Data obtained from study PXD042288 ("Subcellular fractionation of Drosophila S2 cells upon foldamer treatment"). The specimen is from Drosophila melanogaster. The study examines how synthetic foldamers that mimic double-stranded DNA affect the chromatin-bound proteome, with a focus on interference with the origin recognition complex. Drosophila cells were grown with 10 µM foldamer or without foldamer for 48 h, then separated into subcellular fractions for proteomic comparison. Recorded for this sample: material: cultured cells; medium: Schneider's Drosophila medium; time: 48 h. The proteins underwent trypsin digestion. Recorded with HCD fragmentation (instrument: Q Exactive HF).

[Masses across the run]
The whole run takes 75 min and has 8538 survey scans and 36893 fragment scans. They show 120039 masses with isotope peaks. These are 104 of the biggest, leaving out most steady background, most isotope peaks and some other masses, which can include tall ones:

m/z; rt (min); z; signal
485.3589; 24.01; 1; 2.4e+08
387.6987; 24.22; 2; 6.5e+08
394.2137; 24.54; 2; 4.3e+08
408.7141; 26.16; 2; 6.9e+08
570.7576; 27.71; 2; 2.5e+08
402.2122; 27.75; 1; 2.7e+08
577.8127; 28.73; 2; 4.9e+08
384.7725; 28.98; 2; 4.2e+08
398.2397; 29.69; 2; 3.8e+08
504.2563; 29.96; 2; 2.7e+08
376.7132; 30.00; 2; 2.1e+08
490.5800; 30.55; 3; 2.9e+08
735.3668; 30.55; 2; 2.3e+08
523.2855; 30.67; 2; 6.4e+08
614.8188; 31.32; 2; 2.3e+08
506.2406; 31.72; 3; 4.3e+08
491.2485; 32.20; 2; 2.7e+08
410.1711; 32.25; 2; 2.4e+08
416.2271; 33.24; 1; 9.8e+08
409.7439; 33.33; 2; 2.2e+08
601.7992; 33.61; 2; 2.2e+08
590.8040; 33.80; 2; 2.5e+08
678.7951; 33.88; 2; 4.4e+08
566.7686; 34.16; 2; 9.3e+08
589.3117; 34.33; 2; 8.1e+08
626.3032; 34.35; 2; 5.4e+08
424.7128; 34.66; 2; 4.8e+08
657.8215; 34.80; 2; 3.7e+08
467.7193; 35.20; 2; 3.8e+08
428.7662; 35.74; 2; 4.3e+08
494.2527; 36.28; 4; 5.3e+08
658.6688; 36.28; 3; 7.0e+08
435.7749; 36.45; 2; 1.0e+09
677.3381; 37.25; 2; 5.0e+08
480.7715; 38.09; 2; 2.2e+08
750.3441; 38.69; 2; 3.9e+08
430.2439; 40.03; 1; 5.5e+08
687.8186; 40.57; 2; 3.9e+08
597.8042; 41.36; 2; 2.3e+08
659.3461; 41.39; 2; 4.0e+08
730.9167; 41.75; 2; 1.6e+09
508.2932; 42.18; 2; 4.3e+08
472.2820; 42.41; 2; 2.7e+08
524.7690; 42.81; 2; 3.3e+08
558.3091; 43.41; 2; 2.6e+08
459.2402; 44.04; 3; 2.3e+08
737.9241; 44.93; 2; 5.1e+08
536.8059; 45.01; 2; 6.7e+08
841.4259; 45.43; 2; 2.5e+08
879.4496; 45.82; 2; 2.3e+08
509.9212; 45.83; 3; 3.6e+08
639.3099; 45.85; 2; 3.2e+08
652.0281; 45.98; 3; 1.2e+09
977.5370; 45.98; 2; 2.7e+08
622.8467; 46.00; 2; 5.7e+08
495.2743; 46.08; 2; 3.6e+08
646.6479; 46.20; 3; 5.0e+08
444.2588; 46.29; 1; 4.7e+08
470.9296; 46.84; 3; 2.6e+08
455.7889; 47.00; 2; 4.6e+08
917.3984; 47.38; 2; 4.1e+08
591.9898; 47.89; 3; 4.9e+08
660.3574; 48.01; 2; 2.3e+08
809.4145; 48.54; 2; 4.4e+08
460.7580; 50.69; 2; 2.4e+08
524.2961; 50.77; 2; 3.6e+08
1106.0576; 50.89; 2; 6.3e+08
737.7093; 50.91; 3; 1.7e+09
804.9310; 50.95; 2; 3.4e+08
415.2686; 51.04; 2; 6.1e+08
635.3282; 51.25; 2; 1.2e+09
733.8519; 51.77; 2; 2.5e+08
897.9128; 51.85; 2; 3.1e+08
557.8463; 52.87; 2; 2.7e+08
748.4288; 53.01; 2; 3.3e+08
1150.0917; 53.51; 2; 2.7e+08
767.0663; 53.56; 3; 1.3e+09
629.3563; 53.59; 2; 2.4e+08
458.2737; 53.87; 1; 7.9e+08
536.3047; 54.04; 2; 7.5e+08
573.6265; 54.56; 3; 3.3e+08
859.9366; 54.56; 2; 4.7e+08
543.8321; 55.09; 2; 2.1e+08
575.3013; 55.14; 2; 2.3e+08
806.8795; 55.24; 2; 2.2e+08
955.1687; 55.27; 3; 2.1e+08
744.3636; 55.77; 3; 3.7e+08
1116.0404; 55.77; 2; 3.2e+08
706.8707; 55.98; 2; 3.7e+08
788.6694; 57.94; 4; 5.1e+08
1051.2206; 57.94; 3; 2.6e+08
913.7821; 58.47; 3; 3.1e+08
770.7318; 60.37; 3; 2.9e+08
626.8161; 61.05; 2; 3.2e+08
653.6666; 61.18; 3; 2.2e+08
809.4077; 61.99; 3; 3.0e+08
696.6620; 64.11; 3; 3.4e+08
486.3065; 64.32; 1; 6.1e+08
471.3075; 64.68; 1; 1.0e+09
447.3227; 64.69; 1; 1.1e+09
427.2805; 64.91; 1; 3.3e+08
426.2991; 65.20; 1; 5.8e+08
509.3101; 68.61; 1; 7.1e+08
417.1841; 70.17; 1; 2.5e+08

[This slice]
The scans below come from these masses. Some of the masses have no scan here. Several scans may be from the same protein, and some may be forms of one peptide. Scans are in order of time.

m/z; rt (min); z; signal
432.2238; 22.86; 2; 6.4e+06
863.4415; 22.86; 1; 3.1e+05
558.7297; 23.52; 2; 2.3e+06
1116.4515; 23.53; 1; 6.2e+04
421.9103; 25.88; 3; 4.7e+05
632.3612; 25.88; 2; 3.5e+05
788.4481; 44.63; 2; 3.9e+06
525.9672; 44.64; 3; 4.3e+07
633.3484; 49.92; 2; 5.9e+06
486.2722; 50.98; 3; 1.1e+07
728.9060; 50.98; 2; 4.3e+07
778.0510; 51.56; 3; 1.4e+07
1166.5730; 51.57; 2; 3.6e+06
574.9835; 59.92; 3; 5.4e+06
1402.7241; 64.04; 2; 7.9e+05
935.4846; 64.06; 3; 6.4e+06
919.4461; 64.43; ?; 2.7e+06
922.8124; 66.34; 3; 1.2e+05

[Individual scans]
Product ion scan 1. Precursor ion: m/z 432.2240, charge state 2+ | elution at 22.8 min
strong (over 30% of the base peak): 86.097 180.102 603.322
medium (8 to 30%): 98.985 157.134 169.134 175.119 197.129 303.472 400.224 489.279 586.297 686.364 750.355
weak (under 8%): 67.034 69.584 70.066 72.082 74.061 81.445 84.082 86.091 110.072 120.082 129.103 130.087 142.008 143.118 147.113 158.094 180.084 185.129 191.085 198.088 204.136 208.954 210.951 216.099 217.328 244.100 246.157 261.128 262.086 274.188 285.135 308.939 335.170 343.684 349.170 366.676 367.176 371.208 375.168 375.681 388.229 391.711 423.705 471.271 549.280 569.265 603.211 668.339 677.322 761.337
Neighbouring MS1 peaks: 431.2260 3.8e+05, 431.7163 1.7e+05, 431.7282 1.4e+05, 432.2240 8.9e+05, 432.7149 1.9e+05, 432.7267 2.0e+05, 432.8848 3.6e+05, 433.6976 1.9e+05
Plausible peptides:
1) LM(+15.99)NTNVR | 0.99
Peaks accounted for:
86.097	imm(L/I)
603.322	y5
489.279	y4
175.119	y1
400.224	p-CH4SO 2+
197.129	b2-CH4SO
586.297	y5-NH3
750.355	y6
388.229	y3
261.128	b2
343.684	y6-CH4SO 2+
274.188	y2
375.681	y6 2+
471.271	y4-H2O
72.082	imm(V)
216.099	NT internal
371.208	y3-NH3
158.094	y1-NH3
198.088	NT-H2O internal
423.705	p-NH3 2+
74.061	imm(T)
262.086	M(+15.99)N internal
366.676	y6-H2O 2+
375.168	b3

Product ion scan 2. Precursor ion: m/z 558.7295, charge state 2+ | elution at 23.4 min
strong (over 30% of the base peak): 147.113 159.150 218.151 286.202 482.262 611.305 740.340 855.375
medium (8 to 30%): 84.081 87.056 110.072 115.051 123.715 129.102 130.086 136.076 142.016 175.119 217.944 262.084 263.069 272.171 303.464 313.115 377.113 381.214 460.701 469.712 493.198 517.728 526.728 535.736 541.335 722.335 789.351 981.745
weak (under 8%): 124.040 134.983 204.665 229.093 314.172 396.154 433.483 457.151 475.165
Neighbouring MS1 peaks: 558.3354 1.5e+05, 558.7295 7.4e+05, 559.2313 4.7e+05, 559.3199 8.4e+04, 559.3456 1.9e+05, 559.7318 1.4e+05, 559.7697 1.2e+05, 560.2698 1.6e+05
Plausible peptides:
1) GGM(+15.99)DEETYAK | 0.99
Peaks accounted for:
855.375	y7
147.113	y1
611.305	y5
218.151	y2
482.262	y4
381.214	y3
526.728	p-CH4SO 2+
84.081	imm(K-NH3)
129.102	y1-H2O
262.084	b3
130.086	y1-NH3
136.076	imm(Y)
87.056	a2
115.051	b2
722.335	y6-H2O
313.115	b4-CH4SO
377.113	b4
263.069	M(+15.99)D internal
493.198	y8-NH3 2+
475.165	DEET internal

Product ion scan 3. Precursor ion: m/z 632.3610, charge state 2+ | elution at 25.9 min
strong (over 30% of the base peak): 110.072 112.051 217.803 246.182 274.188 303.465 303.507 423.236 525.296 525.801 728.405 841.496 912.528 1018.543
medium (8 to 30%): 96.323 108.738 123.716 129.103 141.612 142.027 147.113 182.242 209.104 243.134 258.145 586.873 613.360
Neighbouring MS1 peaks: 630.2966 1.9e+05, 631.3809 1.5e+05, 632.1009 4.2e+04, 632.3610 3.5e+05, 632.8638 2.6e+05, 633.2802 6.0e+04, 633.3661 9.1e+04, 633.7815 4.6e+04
Plausible peptides:
1) ITHALGRPGDVK | 0.99
Peaks accounted for:
912.528	y9
841.496	y8
110.072	imm(H)
525.801	y10 2+ 13C
525.296	y10 2+
423.236	b4
728.405	y7
1018.543	b10
246.182	y2
147.113	y1
209.104	HA internal
129.103	y1-H2O

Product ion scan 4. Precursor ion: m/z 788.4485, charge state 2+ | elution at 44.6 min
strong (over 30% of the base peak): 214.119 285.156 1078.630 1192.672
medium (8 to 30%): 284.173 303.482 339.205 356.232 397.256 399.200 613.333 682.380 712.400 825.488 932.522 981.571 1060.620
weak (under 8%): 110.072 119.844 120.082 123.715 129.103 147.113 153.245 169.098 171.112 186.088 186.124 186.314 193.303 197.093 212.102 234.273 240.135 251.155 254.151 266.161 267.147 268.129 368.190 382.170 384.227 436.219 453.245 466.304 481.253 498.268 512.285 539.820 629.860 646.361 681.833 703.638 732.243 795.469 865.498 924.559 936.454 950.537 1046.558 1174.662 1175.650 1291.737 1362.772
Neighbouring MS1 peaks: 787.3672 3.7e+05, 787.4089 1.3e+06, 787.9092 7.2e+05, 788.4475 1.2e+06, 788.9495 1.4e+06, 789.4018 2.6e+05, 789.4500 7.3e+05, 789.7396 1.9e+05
Plausible peptides:
1) VNAVNPGVIVTDIHK | 0.99
Peaks accounted for:
1078.630	y10
285.156	b3
214.119	b2
1192.672	y11
825.488	y7
712.400	y6
981.571	y9
613.333	y5
356.232	a4
284.173	y2
397.256	y3
399.200	NAVN internal
1060.620	y10-H2O
539.820	y10 2+
1291.737	y12
384.227	b4
1175.650	y11-NH3
1362.772	y13
254.151	PGV internal
498.268	b5
197.093	b2-NH3
186.088	NA internal
924.559	y8
1174.662	y11-H2O
267.147	b3-H2O
512.285	y4
212.102	NP internal
110.072	imm(H)
268.129	b3-NH3
266.161	y2-H2O
147.113	y1
171.112	AV internal
466.304	PGVIV internal
186.124	a2
129.103	y1-H2O

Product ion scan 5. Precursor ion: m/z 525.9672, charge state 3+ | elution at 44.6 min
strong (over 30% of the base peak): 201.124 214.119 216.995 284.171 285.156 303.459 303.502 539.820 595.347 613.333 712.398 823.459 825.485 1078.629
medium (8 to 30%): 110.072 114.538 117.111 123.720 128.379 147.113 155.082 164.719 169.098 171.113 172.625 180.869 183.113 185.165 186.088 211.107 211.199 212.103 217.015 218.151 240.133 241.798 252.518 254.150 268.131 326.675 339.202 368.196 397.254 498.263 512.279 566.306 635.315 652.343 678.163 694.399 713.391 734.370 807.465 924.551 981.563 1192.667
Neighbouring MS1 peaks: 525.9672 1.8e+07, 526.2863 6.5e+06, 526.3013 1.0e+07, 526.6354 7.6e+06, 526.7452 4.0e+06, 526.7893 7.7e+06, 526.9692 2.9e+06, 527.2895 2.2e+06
Same neutral mass as scan 4, at another charge and at about the same time. Shared peaks include that scan's y5, y6, y7, y8, y9, y10, y10 2+ and y11.
Plausible peptides:
1) VNAVNPGVIVTDIHK | 0.99
Peaks accounted for:
825.485	y7
1078.629	y10
712.398	y6
214.119	b2
613.333	y5
201.124	VT internal
285.156	b3
539.820	y10 2+
284.171	y2
498.263	b5
183.113	VT-H2O internal
652.343	b7
186.088	NA internal
635.315	b7-NH3
171.113	AV internal
110.072	imm(H)
1192.667	y11
397.254	y3
924.551	y8
155.082	PG internal
268.131	b3-NH3
147.113	y1
368.196	VNPG internal
807.465	y7-H2O
981.563	y9
254.150	PGV internal
512.279	y4
694.399	y6-H2O
734.370	b8-NH3
212.103	NP internal

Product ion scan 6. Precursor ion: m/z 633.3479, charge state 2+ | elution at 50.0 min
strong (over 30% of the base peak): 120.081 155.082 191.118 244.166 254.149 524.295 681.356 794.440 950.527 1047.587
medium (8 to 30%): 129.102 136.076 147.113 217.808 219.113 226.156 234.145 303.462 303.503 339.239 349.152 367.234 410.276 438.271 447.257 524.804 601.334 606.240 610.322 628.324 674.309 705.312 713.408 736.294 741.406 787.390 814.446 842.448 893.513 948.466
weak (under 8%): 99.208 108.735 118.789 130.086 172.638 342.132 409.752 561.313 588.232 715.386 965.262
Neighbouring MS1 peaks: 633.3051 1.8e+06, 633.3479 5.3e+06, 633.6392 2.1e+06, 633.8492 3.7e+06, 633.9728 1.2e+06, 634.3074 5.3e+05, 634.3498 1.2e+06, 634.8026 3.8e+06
Plausible peptides:
1) AFPGVLAYNVSK | 0.99
Peaks accounted for:
794.440	y7
524.295	y10 2+
950.527	y9
155.082	PG internal
681.356	y6
254.149	PGV internal
191.118	a2
1047.587	y10
120.081	imm(F)
610.322	y5
893.513	y8
234.145	y2
447.257	y4
219.113	b2
367.234	PGVL internal
129.102	y1-H2O
147.113	y1
349.152	AYN internal
136.076	imm(Y)
601.334	PGVLAY internal
438.271	PGVLA internal
130.086	y1-NH3

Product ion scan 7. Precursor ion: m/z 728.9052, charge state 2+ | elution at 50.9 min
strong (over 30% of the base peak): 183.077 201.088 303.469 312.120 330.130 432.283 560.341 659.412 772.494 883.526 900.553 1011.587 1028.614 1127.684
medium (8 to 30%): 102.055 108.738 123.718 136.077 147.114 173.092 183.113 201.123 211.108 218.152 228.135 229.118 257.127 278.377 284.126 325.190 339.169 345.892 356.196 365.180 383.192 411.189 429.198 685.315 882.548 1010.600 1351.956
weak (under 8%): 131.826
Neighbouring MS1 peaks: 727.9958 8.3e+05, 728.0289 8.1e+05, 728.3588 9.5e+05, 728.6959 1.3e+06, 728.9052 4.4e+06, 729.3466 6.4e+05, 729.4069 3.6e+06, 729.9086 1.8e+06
Plausible peptides:
1) EAEVQQIVGATLAK | 0.99
Peaks accounted for:
560.341	y6
659.412	y7
1028.614	y10
900.553	y9
330.130	b3
772.494	y8
1011.587	y10-NH3
312.120	b3-H2O
1127.684	y11
183.077	b2-H2O
201.088	b2
883.526	y9-NH3
432.283	y4
102.055	a1
411.189	b4-H2O
173.092	a2
257.127	QQ internal
685.315	b6
1010.600	y10-H2O
218.152	y2
229.118	EV internal
211.108	EV-H2O internal
882.548	y9-H2O
429.198	b4
228.135	VQ internal
147.114	y1
356.196	VQQ internal
201.123	y2-NH3

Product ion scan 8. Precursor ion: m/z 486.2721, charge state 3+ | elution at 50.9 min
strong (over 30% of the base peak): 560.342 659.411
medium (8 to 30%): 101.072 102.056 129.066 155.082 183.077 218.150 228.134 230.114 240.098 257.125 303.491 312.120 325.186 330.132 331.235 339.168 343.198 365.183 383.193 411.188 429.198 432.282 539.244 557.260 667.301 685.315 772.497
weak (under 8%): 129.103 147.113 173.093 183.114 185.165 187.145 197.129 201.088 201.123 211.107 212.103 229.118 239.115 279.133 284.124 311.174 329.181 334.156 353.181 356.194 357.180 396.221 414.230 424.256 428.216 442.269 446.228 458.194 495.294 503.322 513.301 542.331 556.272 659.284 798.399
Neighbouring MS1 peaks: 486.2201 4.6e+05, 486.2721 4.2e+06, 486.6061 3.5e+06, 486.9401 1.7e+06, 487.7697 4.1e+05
Same neutral mass as scan 7, at another charge and at about the same time. Shared peaks include scan 7's b4, b6, y1, y2, y4, y6, y7 and y8.
Plausible peptides:
1) EAEVQQIVGATLAK | 0.99
Peaks accounted for:
560.342	y6
659.411	y7
685.315	b6
411.188	b4-H2O
772.497	y8
330.132	b3
312.120	b3-H2O
218.150	y2
101.072	imm(Q)
667.301	b6-H2O
557.260	b5
539.244	b5-H2O
429.198	b4
183.077	b2-H2O
257.125	QQ internal
432.282	y4
230.114	GAT internal
228.134	VQ internal
331.235	y3
129.066	GA internal
339.168	EVQ-H2O internal
102.056	a1
343.198	GATL internal
147.113	y1
356.194	VQQ internal
503.322	y5
442.269	y9-NH3 2+
212.103	GAT-H2O internal
173.093	a2
129.103	y1-H2O
201.088	b2
428.216	AEVQ internal
798.399	b7
229.118	EV internal
542.331	y6-H2O
211.107	EV-H2O internal
357.180	EVQ internal
201.123	y2-NH3
329.181	VGAT internal

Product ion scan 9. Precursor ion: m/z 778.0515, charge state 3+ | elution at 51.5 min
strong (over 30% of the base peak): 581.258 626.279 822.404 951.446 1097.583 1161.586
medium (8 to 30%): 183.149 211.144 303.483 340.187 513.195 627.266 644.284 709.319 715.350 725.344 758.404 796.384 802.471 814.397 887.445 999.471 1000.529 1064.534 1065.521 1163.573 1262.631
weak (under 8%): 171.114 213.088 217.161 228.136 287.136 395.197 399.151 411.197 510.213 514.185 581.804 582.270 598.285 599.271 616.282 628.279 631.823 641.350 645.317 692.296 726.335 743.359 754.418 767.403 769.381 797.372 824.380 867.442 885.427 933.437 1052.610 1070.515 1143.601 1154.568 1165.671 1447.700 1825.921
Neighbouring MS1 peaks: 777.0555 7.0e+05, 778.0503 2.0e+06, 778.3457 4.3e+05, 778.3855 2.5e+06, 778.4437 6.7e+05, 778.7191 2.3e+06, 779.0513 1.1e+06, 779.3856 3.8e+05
Plausible peptides:
1) ETADNIVAAGGATPLELQADM(+15.99)TK | 0.99
Peaks accounted for:
1161.586	y10
1097.583	y10-CH4SO
951.446	y8
626.279	b6-H2O
581.258	y5
822.404	y7
709.319	y6
1064.534	y9
644.284	b6
627.266	b6-NH3
183.149	PL-CO internal
887.445	y8-CH4SO
340.187	PLE internal
725.344	b7-H2O
211.144	PL internal
796.384	b8-H2O
999.471	b11
1262.631	y11
758.404	y7-CH4SO
715.350	y14-H2O 2+
814.397	b8
513.195	b5-H2O
1000.529	y9-CH4SO
933.437	y8-H2O
645.317	y6-CH4SO
692.296	y6-NH3
885.427	b9
1070.515	b12
743.359	b7
726.335	b7-NH3
797.372	b8-NH3
287.136	GGAT internal
1447.700	y14
399.151	b4-H2O
514.185	b5-NH3
395.197	y3
213.088	b2-H2O
228.136	NI internal
631.823	y11 2+
171.114	VA internal

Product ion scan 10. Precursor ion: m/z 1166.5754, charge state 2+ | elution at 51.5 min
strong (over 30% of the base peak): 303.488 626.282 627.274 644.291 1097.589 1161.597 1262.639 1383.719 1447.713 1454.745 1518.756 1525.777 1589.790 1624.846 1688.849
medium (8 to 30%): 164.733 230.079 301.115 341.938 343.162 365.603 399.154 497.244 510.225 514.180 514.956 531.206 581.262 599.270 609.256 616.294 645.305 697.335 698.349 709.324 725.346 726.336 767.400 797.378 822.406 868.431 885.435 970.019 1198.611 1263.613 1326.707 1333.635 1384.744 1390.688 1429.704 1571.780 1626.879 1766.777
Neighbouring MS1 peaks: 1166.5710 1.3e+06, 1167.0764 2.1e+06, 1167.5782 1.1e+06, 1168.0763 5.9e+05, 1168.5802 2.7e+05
Same neutral mass as scan 9, in a different charge state and at about the same time. The peaks in common include that scan's b6, b9, y5, y6, y7, y10, y11 and y14.
Plausible peptides:
1) ETADNIVAAGGATPLELQADM(+15.99)TK | 0.99
Peaks accounted for:
1589.790	y16
1161.597	y10
1447.713	y14
1518.756	y15
1688.849	y17
626.282	b6-H2O
1383.719	y14-CH4SO
1454.745	y15-CH4SO
644.291	b6
1262.639	y11
1097.589	y10-CH4SO
709.324	y6
581.262	y5
1390.688	y13
822.406	y7
725.346	b7-H2O
885.435	b9
514.180	b5-NH3
399.154	b4-H2O
531.206	b5
726.336	b7-NH3
797.378	b8-NH3
1429.704	y14-H2O
616.294	a6
230.079	DN internal
1571.780	y16-H2O
301.115	ADN internal
510.225	y4
343.162	DNI internal

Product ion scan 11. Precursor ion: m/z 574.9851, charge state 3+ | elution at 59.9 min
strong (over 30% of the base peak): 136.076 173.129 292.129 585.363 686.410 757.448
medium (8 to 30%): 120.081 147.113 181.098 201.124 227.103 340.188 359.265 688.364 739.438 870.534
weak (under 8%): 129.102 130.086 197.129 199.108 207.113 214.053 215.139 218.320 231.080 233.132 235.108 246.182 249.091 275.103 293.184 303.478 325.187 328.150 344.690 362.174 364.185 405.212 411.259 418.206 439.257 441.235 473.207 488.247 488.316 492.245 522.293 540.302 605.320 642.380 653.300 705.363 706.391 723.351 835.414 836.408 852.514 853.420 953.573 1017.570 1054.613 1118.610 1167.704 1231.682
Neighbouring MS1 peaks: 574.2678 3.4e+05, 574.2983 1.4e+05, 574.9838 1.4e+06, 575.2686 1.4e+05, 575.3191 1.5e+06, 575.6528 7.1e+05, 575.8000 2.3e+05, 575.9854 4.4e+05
Plausible peptides:
1) SLYQLTM(+15.99)LATPELVK | 0.99
Peaks accounted for:
173.129	a2
686.410	y6
585.363	y5
136.076	imm(Y)
757.448	y7
292.129	YQ internal
201.124	b2
870.534	y8
340.188	PEL internal
181.098	TP-H2O internal
739.438	y7-H2O
147.113	y1
227.103	PE internal
359.265	y3
688.364	b6-H2O
441.235	TPEL internal
835.414	b7-H2O
439.257	PELV internal
405.212	LYQ internal
246.182	y2
1118.610	y10
853.420	b7
492.245	b4
130.086	y1-NH3
129.102	y1-H2O
249.091	TM(+15.99) internal
1017.570	y9
852.514	y8-H2O
1054.613	y10-CH4SO
362.174	LTM(+15.99) internal
706.391	b6
231.080	TM(+15.99)-H2O internal
1167.704	y11-CH4SO
364.185	b3
215.139	LT internal
1231.682	y11
328.150	TPE internal
197.129	LT-H2O internal
293.184	y5 2+
953.573	y9-CH4SO
605.320	b5
199.108	TP internal
488.316	y4

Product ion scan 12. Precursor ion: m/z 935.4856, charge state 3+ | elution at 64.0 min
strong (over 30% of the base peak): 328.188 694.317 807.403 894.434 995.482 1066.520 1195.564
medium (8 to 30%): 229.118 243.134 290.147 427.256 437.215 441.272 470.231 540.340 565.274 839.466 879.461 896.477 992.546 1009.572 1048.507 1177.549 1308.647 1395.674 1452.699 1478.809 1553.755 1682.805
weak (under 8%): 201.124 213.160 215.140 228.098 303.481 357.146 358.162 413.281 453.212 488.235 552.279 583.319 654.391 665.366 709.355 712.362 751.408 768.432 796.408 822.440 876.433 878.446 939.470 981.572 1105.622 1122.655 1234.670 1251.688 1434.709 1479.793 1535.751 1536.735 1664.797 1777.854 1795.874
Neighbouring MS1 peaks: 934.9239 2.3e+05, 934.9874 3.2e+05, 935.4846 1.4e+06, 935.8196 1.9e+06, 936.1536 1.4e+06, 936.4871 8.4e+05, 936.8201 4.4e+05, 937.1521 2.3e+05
Plausible peptides:
1) IDVLVNNAGILETGSIEATSLEQFDR | 0.99
Peaks accounted for:
1195.564	y10
995.482	y8
1066.520	y9
894.434	y7
694.317	y5
328.188	b3
807.403	y6
565.274	y4
1009.572	b10
441.272	b4
1452.699	y13
1308.647	y11
1553.755	y14
1177.549	y10-H2O
540.340	b5
437.215	y3
1395.674	y12
992.546	b10-NH3
427.256	DVLV internal
879.461	b9-NH3
839.466	b8
229.118	b2
243.134	LE internal
1682.805	y15
290.147	y2
1048.507	y9-H2O
822.440	b8-NH3
1122.655	b11
1795.874	y16
1251.688	b12
213.160	VL internal
215.140	LE-CO internal
768.432	b7
1105.622	b11-NH3
201.124	a2
1777.854	y16-H2O
751.408	b7-NH3
1535.751	y14-H2O
1234.670	b12-NH3
1536.735	y14-NH3
981.572	a10

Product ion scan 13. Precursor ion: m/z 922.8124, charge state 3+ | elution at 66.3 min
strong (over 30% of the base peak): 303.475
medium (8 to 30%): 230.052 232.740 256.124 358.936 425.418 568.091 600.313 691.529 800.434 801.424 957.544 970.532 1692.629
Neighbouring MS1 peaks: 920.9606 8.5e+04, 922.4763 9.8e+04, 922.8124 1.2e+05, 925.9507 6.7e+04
Plausible peptides:
1) EVAAAIAFLASDQASFTTGISLPVDGGR via the M+2 peak | 0.60
2) anything else | 0.40
Peaks accounted for:
970.532	y10
600.313	y6
800.434	y8
957.544	b10

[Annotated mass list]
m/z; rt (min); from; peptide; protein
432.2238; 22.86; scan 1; LM(+15.99)NTNVR; LD44221p (Q8SX57)
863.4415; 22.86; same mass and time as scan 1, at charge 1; LM(+15.99)NTNVR; LD44221p (Q8SX57)
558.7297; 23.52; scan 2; GGM(+15.99)DEETYAK; LD44221p (Q8SX57)
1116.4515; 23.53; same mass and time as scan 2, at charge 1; GGM(+15.99)DEETYAK; LD44221p (Q8SX57)
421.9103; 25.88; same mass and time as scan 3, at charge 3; ITHALGRPGDVK; LD44221p (Q8SX57)
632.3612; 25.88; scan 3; ITHALGRPGDVK; LD44221p (Q8SX57)
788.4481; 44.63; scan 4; VNAVNPGVIVTDIHK; LD44221p (Q8SX57)
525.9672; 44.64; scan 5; VNAVNPGVIVTDIHK; LD44221p (Q8SX57)
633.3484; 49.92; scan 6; AFPGVLAYNVSK; LD44221p (Q8SX57)
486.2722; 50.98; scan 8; EAEVQQIVGATLAK; LD44221p (Q8SX57)
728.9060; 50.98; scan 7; EAEVQQIVGATLAK; LD44221p (Q8SX57)
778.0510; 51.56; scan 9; ETADNIVAAGGATPLELQADM(+15.99)TK; LD44221p (Q8SX57)
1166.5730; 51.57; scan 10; ETADNIVAAGGATPLELQADM(+15.99)TK; LD44221p (Q8SX57)
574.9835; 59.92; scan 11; SLYQLTM(+15.99)LATPELVK; LD44221p (Q8SX57)
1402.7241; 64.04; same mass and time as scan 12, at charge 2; IDVLVNNAGILETGSIEATSLEQFDR; LD44221p (Q8SX57)
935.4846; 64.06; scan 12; IDVLVNNAGILETGSIEATSLEQFDR; LD44221p (Q8SX57)
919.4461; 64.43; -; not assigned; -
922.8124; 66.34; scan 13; EVAAAIAFLASDQASFTTGISLPVDGGR via the M+2 peak (uncertain); LD44221p (Q8SX57), if the peptide is right

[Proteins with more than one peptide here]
- Scans 1, 2, 3, 4, 5, 6, 7, 8, 9, 10, 11 and 12: 9 peptides of LD44221p (CG11005, Q8SX57). These scans cover residues 45-81, 85-132, 148-159, 180-194, 196-205 and 212-223 of its 257 residues. Scan 13 may belong here too.